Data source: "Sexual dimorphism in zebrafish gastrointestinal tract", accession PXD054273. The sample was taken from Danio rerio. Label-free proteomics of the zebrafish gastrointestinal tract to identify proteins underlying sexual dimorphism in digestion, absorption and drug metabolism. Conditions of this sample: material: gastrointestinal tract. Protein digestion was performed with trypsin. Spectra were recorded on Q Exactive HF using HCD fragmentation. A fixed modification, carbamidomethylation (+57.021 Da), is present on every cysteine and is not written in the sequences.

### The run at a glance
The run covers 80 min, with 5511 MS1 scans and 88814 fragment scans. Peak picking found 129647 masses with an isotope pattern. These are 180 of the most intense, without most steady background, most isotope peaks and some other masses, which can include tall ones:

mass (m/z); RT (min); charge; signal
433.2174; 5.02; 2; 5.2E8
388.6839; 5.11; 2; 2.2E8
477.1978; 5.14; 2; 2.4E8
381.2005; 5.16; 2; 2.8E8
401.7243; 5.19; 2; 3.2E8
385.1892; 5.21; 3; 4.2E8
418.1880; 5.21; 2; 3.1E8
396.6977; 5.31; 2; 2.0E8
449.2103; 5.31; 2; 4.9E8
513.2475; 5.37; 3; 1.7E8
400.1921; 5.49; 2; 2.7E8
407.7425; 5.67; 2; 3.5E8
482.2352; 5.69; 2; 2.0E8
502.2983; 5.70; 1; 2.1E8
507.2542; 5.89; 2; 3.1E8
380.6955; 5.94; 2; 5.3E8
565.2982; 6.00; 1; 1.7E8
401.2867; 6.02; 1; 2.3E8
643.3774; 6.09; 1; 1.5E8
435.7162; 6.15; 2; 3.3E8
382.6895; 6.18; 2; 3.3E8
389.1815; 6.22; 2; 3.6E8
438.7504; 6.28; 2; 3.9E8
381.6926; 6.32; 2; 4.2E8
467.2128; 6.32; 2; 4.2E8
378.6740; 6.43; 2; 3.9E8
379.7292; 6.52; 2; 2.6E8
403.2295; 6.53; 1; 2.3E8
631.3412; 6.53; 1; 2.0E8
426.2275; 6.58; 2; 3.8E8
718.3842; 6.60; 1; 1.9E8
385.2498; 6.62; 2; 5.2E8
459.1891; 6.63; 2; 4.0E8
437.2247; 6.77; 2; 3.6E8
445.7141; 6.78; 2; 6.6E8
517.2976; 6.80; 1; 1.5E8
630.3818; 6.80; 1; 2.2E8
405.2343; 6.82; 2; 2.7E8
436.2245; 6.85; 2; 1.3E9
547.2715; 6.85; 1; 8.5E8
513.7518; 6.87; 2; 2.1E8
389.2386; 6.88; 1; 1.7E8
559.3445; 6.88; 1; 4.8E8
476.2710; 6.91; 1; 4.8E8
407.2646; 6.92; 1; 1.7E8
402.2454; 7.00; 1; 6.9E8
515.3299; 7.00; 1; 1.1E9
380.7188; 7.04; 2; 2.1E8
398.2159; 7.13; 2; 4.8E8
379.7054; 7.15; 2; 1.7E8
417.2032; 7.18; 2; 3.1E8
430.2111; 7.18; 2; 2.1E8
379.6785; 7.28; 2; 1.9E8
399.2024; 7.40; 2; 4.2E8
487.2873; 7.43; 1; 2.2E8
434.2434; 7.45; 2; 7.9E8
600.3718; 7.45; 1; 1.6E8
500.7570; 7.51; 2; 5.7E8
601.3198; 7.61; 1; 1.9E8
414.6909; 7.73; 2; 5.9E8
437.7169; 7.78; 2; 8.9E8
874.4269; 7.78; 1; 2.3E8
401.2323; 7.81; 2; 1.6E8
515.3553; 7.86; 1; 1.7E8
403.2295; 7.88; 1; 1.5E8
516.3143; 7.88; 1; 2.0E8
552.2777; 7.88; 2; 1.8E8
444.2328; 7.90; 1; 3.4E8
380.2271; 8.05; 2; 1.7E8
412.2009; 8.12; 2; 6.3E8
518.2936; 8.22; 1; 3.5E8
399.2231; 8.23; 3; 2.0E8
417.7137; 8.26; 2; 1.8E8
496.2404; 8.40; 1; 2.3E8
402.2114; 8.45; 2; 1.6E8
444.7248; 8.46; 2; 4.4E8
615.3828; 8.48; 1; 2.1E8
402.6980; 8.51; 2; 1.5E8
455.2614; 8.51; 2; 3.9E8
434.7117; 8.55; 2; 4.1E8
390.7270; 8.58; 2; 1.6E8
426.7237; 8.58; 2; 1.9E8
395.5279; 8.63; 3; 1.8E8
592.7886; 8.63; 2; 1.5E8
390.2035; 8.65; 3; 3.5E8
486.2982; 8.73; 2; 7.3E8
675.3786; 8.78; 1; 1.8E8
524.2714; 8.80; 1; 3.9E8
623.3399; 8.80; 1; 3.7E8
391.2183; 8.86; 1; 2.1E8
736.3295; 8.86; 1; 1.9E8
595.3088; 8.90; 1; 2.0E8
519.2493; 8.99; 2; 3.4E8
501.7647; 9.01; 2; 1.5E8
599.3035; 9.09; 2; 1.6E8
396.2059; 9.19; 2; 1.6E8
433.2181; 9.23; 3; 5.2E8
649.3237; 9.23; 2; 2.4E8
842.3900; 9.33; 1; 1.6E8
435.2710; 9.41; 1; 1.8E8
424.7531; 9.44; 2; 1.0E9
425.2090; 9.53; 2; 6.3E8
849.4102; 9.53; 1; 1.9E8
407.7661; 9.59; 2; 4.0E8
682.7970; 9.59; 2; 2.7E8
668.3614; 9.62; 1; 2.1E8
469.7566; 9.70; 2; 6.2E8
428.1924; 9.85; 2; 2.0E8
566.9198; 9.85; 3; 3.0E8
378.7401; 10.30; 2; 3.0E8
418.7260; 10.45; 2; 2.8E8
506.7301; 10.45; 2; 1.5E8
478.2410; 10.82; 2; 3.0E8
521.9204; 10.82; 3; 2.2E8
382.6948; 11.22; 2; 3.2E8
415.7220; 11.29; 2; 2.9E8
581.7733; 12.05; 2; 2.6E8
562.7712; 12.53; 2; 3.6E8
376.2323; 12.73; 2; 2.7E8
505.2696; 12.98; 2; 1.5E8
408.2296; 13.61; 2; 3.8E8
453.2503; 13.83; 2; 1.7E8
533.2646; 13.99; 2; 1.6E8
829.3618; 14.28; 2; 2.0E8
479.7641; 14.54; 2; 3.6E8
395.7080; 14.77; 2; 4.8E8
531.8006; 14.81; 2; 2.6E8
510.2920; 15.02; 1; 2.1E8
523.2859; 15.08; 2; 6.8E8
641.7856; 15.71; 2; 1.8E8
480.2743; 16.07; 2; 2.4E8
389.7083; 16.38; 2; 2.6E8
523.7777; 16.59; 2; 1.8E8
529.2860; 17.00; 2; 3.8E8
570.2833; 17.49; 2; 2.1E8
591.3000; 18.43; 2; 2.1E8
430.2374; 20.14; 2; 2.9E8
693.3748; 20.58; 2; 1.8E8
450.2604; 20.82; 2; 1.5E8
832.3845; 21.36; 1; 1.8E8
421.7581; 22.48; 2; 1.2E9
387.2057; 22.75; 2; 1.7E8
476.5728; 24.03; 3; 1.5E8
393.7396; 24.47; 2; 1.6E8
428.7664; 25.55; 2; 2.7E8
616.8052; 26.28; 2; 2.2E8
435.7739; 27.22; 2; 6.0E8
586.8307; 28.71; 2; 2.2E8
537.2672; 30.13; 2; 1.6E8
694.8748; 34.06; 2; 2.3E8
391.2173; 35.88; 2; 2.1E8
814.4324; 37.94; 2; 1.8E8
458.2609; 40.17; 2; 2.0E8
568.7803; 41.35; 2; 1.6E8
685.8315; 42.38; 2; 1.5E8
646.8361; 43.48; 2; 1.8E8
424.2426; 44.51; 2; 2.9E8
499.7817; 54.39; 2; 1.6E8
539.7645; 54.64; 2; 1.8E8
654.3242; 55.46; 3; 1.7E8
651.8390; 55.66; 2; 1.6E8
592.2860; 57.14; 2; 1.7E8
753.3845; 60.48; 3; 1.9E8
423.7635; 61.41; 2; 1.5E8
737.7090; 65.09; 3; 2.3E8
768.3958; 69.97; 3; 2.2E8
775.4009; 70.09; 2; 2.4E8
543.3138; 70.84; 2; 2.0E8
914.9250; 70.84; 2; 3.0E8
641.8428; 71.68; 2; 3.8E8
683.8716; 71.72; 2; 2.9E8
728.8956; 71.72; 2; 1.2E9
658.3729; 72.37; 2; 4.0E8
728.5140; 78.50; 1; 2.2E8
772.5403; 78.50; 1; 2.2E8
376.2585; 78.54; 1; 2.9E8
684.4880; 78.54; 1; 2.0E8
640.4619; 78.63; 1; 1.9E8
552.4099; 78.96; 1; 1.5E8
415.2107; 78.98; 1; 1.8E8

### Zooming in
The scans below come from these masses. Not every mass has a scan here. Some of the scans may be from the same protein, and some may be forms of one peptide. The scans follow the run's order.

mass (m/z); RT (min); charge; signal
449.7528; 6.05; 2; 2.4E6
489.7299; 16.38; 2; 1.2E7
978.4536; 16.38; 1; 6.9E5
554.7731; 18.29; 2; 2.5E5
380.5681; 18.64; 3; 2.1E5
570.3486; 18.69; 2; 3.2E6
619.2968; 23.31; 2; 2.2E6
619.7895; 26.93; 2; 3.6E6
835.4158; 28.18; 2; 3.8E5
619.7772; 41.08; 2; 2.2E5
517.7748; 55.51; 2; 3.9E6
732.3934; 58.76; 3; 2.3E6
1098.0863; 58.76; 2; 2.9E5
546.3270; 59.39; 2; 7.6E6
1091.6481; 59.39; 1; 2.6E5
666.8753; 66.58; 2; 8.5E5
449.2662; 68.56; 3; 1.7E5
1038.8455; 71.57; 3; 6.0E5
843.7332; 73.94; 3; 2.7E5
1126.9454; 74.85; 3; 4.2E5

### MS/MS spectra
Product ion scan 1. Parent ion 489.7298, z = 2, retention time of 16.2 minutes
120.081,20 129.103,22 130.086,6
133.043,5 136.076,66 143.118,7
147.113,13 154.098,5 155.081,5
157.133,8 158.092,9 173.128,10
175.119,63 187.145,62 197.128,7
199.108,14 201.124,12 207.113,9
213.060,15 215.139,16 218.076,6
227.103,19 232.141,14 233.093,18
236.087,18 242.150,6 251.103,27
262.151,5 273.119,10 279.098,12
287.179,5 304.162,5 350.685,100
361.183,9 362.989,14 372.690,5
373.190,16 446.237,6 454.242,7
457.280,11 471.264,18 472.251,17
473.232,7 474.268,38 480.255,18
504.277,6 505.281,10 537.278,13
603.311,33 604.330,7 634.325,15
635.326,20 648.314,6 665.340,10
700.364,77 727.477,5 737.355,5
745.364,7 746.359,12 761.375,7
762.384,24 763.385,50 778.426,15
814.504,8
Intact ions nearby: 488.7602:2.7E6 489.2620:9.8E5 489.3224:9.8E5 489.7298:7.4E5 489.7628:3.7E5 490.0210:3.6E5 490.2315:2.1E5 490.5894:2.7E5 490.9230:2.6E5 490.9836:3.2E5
Fragment matches: imm. Y = 136.076 | y1-NH3 = 158.092 | y1 = 175.119 | int. PE-CO = 199.108 | int. PE = 227.103 | y2 = 232.141 | a2 = 251.103 | b2 = 279.098 | y6^2+ = 350.685 | y3 = 361.183 | y4 = 474.268 | y5 = 603.311 | y6 = 700.364
Proposed peptides: {"YDPELEGR": 0.99}

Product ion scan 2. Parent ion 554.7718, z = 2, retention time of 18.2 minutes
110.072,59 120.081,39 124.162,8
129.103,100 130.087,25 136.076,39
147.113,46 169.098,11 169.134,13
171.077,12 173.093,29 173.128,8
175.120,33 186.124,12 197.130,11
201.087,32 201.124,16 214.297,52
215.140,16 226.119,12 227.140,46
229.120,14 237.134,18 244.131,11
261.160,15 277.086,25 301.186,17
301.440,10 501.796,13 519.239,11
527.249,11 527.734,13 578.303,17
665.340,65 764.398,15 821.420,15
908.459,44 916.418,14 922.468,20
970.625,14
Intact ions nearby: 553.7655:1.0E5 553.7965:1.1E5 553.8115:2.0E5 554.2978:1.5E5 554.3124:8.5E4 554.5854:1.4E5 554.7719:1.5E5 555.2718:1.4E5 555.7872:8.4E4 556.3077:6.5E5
Fragment matches: imm. F = 120.081 | a2 = 173.093 | y1 = 175.120 | b2 = 201.087 | int. SGV-H2O = 226.119 | int. SGV = 244.131 | y6 = 578.303 | y7 = 665.340 | y8 = 764.398 | y9 = 821.420 | y10 = 908.459 | b11-H2O = 916.418
Proposed peptides: {"AESGVSGFAGAR": 0.95}

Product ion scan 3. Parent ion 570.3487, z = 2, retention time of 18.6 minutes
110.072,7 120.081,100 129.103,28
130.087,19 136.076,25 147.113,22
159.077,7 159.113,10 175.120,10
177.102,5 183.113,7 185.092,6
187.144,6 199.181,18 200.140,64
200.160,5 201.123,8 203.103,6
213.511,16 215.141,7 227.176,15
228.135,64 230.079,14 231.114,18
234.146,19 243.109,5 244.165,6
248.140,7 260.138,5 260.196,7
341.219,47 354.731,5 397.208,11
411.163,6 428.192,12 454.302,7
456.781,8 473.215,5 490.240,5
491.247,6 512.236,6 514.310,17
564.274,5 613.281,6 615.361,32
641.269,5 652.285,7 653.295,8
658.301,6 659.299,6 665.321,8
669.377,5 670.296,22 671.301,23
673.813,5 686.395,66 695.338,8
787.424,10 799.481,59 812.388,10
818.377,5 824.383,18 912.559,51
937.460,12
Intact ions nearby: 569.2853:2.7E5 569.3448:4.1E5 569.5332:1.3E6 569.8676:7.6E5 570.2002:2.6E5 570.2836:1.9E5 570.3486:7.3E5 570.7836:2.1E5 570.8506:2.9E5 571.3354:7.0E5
Fragment matches: y1-H2O = 129.103 | y1-NH3 = 130.087 | y1 = 147.113 | int. TG = 159.077 | int. IL-CO = 199.181 | a2 = 200.140 | int. IL = 227.176 | b2 = 228.135 | y2 = 244.165 | b3 = 341.219 | b4 = 454.302 | y9^2+ = 456.781 | y5 = 514.310 | y6 = 615.361 | y7-NH3 = 669.377 | y7 = 686.395 | y8 = 799.481 | y9 = 912.559
Proposed peptides: {"NILLATGGRPK": 0.99}

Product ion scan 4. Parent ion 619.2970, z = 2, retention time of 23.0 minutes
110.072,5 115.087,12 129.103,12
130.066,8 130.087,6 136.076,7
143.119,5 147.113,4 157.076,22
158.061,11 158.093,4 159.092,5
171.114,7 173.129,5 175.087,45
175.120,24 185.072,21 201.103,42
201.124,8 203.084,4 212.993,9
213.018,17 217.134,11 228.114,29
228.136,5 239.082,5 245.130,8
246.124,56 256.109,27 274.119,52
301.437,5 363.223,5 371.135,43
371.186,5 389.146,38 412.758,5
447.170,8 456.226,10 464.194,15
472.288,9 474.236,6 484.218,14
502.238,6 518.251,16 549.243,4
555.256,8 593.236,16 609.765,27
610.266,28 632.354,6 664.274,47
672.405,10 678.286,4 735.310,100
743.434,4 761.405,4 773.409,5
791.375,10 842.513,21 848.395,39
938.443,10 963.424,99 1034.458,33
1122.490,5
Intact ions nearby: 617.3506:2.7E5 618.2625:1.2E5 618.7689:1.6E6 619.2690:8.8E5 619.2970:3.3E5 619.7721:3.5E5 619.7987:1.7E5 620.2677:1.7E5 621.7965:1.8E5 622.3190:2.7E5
Fragment matches: y1-H2O = 129.103 | y1-NH3 = 130.087 | y1 = 147.113 | y2-NH3 = 201.124 | y9^2+ = 518.251 | y5 = 549.243 | y6 = 678.286 | y7 = 791.375 | y8 = 938.443 | b8 = 963.424
Proposed peptides: {"TTPFIECNGAK": 0.90}

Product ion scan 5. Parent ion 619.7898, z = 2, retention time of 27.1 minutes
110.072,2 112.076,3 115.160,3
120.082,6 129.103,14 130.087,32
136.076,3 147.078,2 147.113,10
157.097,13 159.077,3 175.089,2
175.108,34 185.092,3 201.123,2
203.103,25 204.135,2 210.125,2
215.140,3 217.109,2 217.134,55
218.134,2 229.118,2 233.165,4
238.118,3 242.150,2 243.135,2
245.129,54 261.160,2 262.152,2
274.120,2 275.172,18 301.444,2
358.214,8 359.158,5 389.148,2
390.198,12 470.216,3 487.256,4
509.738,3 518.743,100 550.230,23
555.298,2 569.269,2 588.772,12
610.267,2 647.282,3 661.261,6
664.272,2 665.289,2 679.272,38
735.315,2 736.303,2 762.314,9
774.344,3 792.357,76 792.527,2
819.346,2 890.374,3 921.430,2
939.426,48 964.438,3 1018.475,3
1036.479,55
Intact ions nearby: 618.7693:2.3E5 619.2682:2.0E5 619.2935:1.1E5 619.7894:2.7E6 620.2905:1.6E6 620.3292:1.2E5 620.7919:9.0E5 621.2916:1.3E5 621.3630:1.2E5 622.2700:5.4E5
Compared with scan 4, the neutral mass is about 0.99 Da heavier. The peaks in common include that scan's y1. Moved by the same mass, divided by the ion's charge: scan 4's y5 to 550.230, y6 to 679.272, y7 to 792.357, y8 to 939.426, y9^2+ to 518.743.
Fragment matches: imm. F = 120.082 | y1-H2O = 129.103 | y1-NH3 = 130.087 | y1 = 147.113 | a2 = 175.108 | b2-H2O = 185.092 | y2-NH3 = 201.123 | b2 = 203.103 | int. IE-CO = 215.140 | int. PF-CO = 217.134 | int. FI-CO = 233.165 | int. IE = 243.135 | int. PF = 245.129 | int. FI = 261.160 | y3 = 275.172 | int. PFI = 358.214 | y4 = 390.198 | y8^2+ = 470.216 | int. PFIE = 487.256 | y9-H2O^2+ = 509.738 | y9^2+ = 518.743 | y5 = 550.230 | y10^2+ = 569.269 | int. PFIEC = 647.282 | y6-H2O = 661.261 | y6 = 679.272 | int. PFIECN(+0.98) = 762.314 | y7-H2O = 774.344 | y7 = 792.357 | y8 = 939.426 | y9-H2O = 1018.475 | y9 = 1036.479
Proposed peptides: {"TTPFIECN(+0.98)GAK": 0.99}

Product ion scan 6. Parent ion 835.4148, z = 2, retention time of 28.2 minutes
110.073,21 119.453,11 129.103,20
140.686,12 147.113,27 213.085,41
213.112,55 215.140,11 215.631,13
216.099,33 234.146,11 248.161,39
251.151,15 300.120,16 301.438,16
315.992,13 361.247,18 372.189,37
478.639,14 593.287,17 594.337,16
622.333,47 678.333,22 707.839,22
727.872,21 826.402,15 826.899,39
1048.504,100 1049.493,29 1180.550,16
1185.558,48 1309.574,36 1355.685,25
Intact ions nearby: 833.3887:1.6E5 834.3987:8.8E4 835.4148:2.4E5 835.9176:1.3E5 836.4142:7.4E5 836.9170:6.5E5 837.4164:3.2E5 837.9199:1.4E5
Fragment matches: imm. H = 110.073 | y1-H2O = 129.103 | y1 = 147.113 | int. LT = 215.140 | b2 = 216.099 | y2 = 248.161 | int. IH = 251.151 | y3 = 361.247 | b4 = 372.189 | y10^2+ = 593.287 | a6 = 594.337 | b6 = 622.333 | y12^2+ = 678.333 | y13^2+ = 727.872 | parent-H2O^2+ = 826.402 | parent-NH3^2+ = 826.899 | y9 = 1048.504 | b11 = 1180.550 | y10 = 1185.558 | b12 = 1309.574 | y12 = 1355.685
Proposed peptides: {"NTVGIHPTCAEELTK": 0.99}

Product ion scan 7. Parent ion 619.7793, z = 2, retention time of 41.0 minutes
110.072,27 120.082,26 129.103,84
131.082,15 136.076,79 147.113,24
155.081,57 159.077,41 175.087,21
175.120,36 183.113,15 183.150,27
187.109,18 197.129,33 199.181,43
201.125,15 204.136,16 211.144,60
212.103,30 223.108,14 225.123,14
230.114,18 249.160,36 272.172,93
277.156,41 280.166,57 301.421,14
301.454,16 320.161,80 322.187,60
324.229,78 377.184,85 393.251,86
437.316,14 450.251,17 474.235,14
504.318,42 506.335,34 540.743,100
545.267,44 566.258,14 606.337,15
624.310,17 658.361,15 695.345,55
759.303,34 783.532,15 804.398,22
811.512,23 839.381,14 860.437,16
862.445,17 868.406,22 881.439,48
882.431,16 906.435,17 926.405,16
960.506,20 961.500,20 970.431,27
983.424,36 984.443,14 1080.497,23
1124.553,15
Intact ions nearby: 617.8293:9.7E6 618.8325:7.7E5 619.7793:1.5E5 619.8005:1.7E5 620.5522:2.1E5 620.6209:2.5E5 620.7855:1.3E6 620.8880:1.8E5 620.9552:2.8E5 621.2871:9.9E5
Fragment matches: imm. F = 120.082 | a2 = 131.082 | b2 = 159.077 | y1 = 175.120 | y2 = 322.187 | y9^2+ = 540.743 | y4 = 566.258 | y6 = 839.381 | y7 = 926.405 | y8 = 983.424
Proposed peptides: {"ASPGSCLEDFR": 0.99}

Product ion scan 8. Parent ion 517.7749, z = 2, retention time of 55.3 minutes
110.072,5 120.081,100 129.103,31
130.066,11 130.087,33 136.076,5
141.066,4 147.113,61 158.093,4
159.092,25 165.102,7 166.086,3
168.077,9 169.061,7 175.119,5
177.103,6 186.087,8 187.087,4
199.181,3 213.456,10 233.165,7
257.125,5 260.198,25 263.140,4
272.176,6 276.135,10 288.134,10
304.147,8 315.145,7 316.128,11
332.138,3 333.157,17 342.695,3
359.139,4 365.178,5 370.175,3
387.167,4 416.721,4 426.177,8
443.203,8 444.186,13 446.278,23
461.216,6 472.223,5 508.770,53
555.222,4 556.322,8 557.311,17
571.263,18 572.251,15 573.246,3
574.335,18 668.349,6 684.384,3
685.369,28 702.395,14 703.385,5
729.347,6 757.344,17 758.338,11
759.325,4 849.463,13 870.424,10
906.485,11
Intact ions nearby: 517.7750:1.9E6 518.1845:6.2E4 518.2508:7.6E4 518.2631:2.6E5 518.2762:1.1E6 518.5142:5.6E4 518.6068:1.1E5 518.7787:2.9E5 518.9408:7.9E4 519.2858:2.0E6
Fragment matches: imm. F = 120.081 | y1-H2O = 129.103 | y1-NH3 = 130.087 | y1 = 147.113 | a2 = 158.093 | imm. W = 159.092 | b2-H2O = 168.077 | b2-NH3 = 169.061 | b2 = 186.087 | int. QQ = 257.125 | y2 = 260.198 | int. FQ = 276.135 | b3-H2O = 315.145 | b3-NH3 = 316.128 | b3 = 333.157 | y6-NH3^2+ = 416.721 | b4-H2O = 443.203 | b4-NH3 = 444.186 | y3 = 446.278 | b4 = 461.216 | parent-H2O^2+ = 508.770 | y4-H2O = 556.322 | y4-NH3 = 557.311 | b5-H2O = 571.263 | b5-NH3 = 572.251 | y4 = 574.335 | y5-NH3 = 685.369 | y5 = 702.395 | b6-H2O = 757.344 | y6 = 849.463 | b7-H2O = 870.424 | y7 = 906.485
Proposed peptides: {"QGFQQWLK": 0.99}

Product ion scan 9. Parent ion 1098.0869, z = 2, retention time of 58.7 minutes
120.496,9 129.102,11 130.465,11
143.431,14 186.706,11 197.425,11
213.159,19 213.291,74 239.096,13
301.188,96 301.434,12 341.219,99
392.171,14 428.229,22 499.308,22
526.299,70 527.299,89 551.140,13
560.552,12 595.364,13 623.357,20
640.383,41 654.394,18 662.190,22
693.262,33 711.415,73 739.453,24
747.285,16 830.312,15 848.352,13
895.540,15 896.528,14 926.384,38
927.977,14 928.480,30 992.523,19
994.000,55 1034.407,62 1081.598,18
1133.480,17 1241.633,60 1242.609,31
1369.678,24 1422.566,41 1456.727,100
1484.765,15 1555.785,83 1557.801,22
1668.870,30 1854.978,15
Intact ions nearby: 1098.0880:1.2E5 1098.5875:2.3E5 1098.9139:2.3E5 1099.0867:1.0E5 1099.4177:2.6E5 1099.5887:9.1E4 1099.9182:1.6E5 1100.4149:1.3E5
Fragment matches: y1-H2O = 129.102 | b2 = 213.159 | y3 = 301.188 | b3 = 341.219 | int. QWI = 428.229 | y5 = 526.299 | b4 = 527.299 | b5-NH3 = 623.357 | b5 = 640.383 | y6 = 654.394 | y7 = 711.415 | b6 = 739.453 | y9 = 895.540 | y17^2+ = 927.977 | y17^2+ M+1 = 928.480 | y11 = 1081.598 | y12 = 1241.633 | y13 = 1369.678 | y14 = 1456.727 | b13 = 1484.765 | y15 = 1555.785 | y16 = 1668.870 | y17 = 1854.978
Proposed peptides: {"LVQWIVSQCGEAIGKPQPGK": 0.99}

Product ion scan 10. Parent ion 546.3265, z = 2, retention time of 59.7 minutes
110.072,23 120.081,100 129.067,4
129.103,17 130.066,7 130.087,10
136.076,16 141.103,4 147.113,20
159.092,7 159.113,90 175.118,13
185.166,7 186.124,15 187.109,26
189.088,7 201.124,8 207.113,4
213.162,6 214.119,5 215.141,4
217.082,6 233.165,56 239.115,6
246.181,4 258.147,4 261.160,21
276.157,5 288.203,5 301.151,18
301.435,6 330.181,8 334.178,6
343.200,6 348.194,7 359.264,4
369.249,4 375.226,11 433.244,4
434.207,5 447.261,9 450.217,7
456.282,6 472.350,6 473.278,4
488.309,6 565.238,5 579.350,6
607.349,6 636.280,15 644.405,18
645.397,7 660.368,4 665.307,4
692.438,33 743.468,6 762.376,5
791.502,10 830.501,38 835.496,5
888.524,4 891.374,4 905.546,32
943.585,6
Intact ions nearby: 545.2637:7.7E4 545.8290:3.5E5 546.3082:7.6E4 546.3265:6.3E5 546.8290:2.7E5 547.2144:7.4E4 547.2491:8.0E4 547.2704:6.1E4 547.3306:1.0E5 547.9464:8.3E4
Fragment matches: y1-H2O = 129.103 | y1-NH3 = 130.087 | imm. Y = 136.076 | y1 = 147.113 | a2 = 159.113 | b2 = 187.109 | y2 = 246.181 | b3 = 301.151 | int. GYL = 334.178 | y3 = 359.264 | int. VGYL = 433.244 | int. GYLL = 447.261 | y4 = 472.350 | y6 = 692.438 | y7 = 791.502 | y8-NH3 = 888.524 | y8 = 905.546
Proposed peptides: {"SVNVGYLLVK": 0.99}

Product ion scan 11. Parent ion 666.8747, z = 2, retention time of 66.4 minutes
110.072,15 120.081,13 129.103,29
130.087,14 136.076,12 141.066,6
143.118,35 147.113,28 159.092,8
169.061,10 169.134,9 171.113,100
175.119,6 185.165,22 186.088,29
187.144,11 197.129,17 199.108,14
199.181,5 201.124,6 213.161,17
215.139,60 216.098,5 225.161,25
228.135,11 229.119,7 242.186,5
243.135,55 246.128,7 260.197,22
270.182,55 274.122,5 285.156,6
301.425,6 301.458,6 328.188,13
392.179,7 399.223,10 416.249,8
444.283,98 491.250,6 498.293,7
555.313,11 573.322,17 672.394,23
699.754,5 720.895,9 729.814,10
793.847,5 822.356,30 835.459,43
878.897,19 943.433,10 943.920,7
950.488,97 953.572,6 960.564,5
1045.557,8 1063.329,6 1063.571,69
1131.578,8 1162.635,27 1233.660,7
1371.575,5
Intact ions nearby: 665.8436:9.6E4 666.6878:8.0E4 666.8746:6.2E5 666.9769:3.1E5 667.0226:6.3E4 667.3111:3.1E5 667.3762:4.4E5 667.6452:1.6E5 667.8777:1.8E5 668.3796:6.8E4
Fragment matches: y1-H2O = 129.103 | y1-NH3 = 130.087 | imm. Y = 136.076 | a2 = 143.118 | y1 = 147.113 | b2 = 171.113 | int. VL-CO = 185.165 | int. SL = 201.124 | int. VL = 213.161 | int. LD = 229.119 | a3 = 242.186 | y2 = 260.197 | b3 = 270.182 | y6-NH3^2+ = 328.188 | int. AVLD = 399.223 | y4 = 444.283 | int. VLDY = 491.250 | b5 = 498.293 | y5-H2O = 555.313 | y5 = 573.322 | y6 = 672.394 | y7 = 835.459 | y8 = 950.488 | y9-H2O = 1045.557 | y9 = 1063.571 | y10 = 1162.635
Proposed peptides: {"VAVLDYVEPSLK": 0.99}

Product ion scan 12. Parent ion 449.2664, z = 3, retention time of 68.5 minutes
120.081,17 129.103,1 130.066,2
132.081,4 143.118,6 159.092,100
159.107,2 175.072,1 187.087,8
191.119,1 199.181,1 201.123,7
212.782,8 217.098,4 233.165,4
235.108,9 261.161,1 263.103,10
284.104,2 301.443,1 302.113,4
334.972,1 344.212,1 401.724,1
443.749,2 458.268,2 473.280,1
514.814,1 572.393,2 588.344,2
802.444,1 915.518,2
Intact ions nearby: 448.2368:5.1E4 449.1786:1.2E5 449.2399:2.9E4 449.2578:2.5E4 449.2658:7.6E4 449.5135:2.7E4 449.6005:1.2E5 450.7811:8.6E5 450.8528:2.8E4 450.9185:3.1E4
Fragment matches: imm. F = 120.081 | y1-H2O = 129.103 | a2 = 233.165 | b2 = 261.161 | b7 = 802.444 | b8 = 915.518
Proposed peptides: {"FIINSVQLNGIK": 0.40}

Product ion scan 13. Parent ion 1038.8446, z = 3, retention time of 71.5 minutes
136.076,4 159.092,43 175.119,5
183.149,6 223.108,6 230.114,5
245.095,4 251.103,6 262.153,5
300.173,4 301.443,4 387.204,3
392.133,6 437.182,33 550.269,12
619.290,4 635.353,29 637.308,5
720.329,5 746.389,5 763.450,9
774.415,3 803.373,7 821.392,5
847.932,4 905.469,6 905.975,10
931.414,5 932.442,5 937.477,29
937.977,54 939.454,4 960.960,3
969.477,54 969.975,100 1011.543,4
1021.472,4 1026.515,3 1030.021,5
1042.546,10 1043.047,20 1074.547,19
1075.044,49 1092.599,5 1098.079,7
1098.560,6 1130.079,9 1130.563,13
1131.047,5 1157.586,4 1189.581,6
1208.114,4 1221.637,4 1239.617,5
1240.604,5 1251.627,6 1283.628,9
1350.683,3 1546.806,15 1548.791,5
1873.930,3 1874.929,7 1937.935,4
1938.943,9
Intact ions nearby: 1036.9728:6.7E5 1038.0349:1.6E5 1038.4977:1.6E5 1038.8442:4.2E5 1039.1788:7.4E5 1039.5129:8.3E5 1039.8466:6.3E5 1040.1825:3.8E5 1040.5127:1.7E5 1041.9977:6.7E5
Fragment matches: imm. Y = 136.076 | imm. W = 159.092 | y1 = 175.119 | a2 = 223.108 | b2 = 251.103 | y2 = 262.153 | int. WLS = 387.204 | int. PM(+15.99)M(+15.99) = 392.133 | b3 = 437.182 | b4 = 550.269 | b5-H2O = 619.290 | y5 = 635.353 | b5 = 637.308 | b6-H2O = 720.329 | y6 = 763.450 | b7-H2O = 821.392 | y16-CH4SO^2+ = 937.477 | y16-CH4SO^2+ M+1 = 937.977 | y16-NH3^2+ = 960.960 | y16^2+ = 969.477 | y16^2+ M+1 = 969.975 | y18-CH4SO^2+ = 1042.546 | y18-CH4SO^2+ M+1 = 1043.047 | y18^2+ = 1074.547 | y9 = 1092.599 | y10 = 1221.637 | y21^2+ = 1239.617 | b21^2+ = 1240.604 | y11 = 1350.683 | y13 = 1546.806 | y16-CH4SO = 1873.930 | y16-CH4SO M+1 = 1874.929 | y16 = 1937.935
Proposed peptides: {"SYWLSTTQPIPM(+15.99)M(+15.99)PVEESEIKPYISR": 0.99}

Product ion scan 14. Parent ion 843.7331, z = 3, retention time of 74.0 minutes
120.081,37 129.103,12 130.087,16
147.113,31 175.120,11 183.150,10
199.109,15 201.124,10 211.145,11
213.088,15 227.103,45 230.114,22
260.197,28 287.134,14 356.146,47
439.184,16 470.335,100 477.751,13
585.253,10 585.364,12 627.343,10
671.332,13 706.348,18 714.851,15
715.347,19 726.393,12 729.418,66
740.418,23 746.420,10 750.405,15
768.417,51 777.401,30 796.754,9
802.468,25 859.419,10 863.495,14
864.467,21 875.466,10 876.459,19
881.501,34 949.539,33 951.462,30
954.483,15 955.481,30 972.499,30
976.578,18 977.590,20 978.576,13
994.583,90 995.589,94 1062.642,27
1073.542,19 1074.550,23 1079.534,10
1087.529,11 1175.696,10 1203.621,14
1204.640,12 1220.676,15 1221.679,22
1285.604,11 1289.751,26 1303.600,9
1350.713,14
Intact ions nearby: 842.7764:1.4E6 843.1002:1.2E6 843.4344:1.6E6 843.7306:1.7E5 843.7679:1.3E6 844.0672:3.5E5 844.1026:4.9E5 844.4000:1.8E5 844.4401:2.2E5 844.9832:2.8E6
Fragment matches: imm. F = 120.081 | y1-H2O = 129.103 | y1-NH3 = 130.087 | y1 = 147.113 | y2 = 260.197 | b8-H2O^2+ = 477.751 | b5 = 671.332 | y7 = 777.401 | b7 = 859.419 | y9 = 951.462 | b8-H2O = 954.483 | b8 = 972.499 | y10 = 1079.534 | b9 = 1087.529 | b11-H2O = 1285.604 | b11 = 1303.600
Proposed peptides: {"HSFWLTSIDESFQSSP(+15.99)SSETLK": 0.35}

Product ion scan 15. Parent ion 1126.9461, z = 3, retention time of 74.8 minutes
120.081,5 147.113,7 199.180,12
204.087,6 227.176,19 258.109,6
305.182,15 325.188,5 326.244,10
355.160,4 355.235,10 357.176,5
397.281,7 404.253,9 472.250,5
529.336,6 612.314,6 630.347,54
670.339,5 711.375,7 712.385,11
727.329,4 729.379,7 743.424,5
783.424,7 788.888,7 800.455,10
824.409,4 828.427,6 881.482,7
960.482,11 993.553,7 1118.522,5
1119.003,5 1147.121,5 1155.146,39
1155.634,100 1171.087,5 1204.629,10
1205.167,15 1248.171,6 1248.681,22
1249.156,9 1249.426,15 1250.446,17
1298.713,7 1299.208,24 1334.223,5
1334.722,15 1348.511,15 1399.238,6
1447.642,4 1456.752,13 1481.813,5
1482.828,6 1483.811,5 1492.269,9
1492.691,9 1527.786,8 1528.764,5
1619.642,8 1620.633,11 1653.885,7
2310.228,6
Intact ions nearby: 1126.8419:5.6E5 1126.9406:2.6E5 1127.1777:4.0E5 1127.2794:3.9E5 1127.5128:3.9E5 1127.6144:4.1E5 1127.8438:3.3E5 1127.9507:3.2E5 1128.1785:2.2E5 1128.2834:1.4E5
Fragment matches: imm. F = 120.081 | y1 = 147.113 | a2 = 199.180 | b2 = 227.176 | int. AAD = 258.109 | int. PNI = 325.188 | b3 = 326.244 | int. IVAA = 355.235 | int. VAAD = 357.176 | b4 = 397.281 | y5 = 529.336 | b7 = 712.385 | b8 = 783.424 | y22^2+ = 1155.146 | y24^2+ = 1248.171 | y25^2+ = 1298.713 | y26^2+ = 1334.223 | y26^2+ M+1 = 1334.722 | y14 = 1481.813 | y14 M+1 = 1482.828 | y16 = 1653.885
Proposed peptides: {"IIVAADEATSVPNIFAIGDIGEGRPELTPTAIK": 0.90}

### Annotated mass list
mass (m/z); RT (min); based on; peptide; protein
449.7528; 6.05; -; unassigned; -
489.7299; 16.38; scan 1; YDPELEGR; tagln2
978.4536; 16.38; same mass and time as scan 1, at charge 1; YDPELEGR; tagln2
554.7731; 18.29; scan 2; AESGVSGFAGAR; col4a2
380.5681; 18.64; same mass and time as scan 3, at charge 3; NILLATGGRPK; txnrd2.2
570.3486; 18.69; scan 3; NILLATGGRPK; txnrd2.2
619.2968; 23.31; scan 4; TTPFIECNGAK; col4a2
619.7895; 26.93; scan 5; TTPFIECN(+0.98)GAK; col4a2
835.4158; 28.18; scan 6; NTVGIHPTCAEELTK; txnrd2.2
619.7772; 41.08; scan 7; ASPGSCLEDFR; col4a2
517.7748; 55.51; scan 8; QGFQQWLK; tagln2
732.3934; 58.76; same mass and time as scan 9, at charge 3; LVQWIVSQCGEAIGKPQPGK; tagln2
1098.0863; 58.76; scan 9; LVQWIVSQCGEAIGKPQPGK; tagln2
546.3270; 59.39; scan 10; SVNVGYLLVK; col4a2
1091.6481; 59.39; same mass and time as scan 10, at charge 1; SVNVGYLLVK; col4a2
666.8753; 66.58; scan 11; VAVLDYVEPSLK; txnrd2.2
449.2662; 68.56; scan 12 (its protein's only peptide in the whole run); FIINSVQLNGIK (only a guess); si:dkey-18a10.3, if the peptide is right (rests on one peptide)
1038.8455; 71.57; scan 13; SYWLSTTQPIPM(+15.99)M(+15.99)PVEESEIKPYISR; col4a2
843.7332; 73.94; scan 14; HSFWLTSIDESFQSSP(+15.99)SSETLK (only a guess); col4a2, if the peptide is right
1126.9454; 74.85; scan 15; IIVAADEATSVPNIFAIGDIGEGRPELTPTAIK; txnrd2.2

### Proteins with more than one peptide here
- Scans 1, 8 and 9: 3 peptides of Transgelin (tagln2, Q6TGT5). These scans cover residues 22-57 of its 201 residues.
- Scans 2, 4, 5, 7, 10 and 13: 5 peptides of Uncharacterized protein col4a2 (col4a2, A0A8M6Z838). These scans cover residues 281-292, 1444-1453, 1523-1548 and 1600-1621 of its 1670 residues. Scan 14 may belong here too.
- Scans 3, 6, 11 and 15: 4 peptides of thioredoxin-disulfide reductase (NADPH) (txnrd2.2, A0AB13A3F5). These scans cover residues 58-69, 176-186, 334-366 and 485-499 of its 517 residues.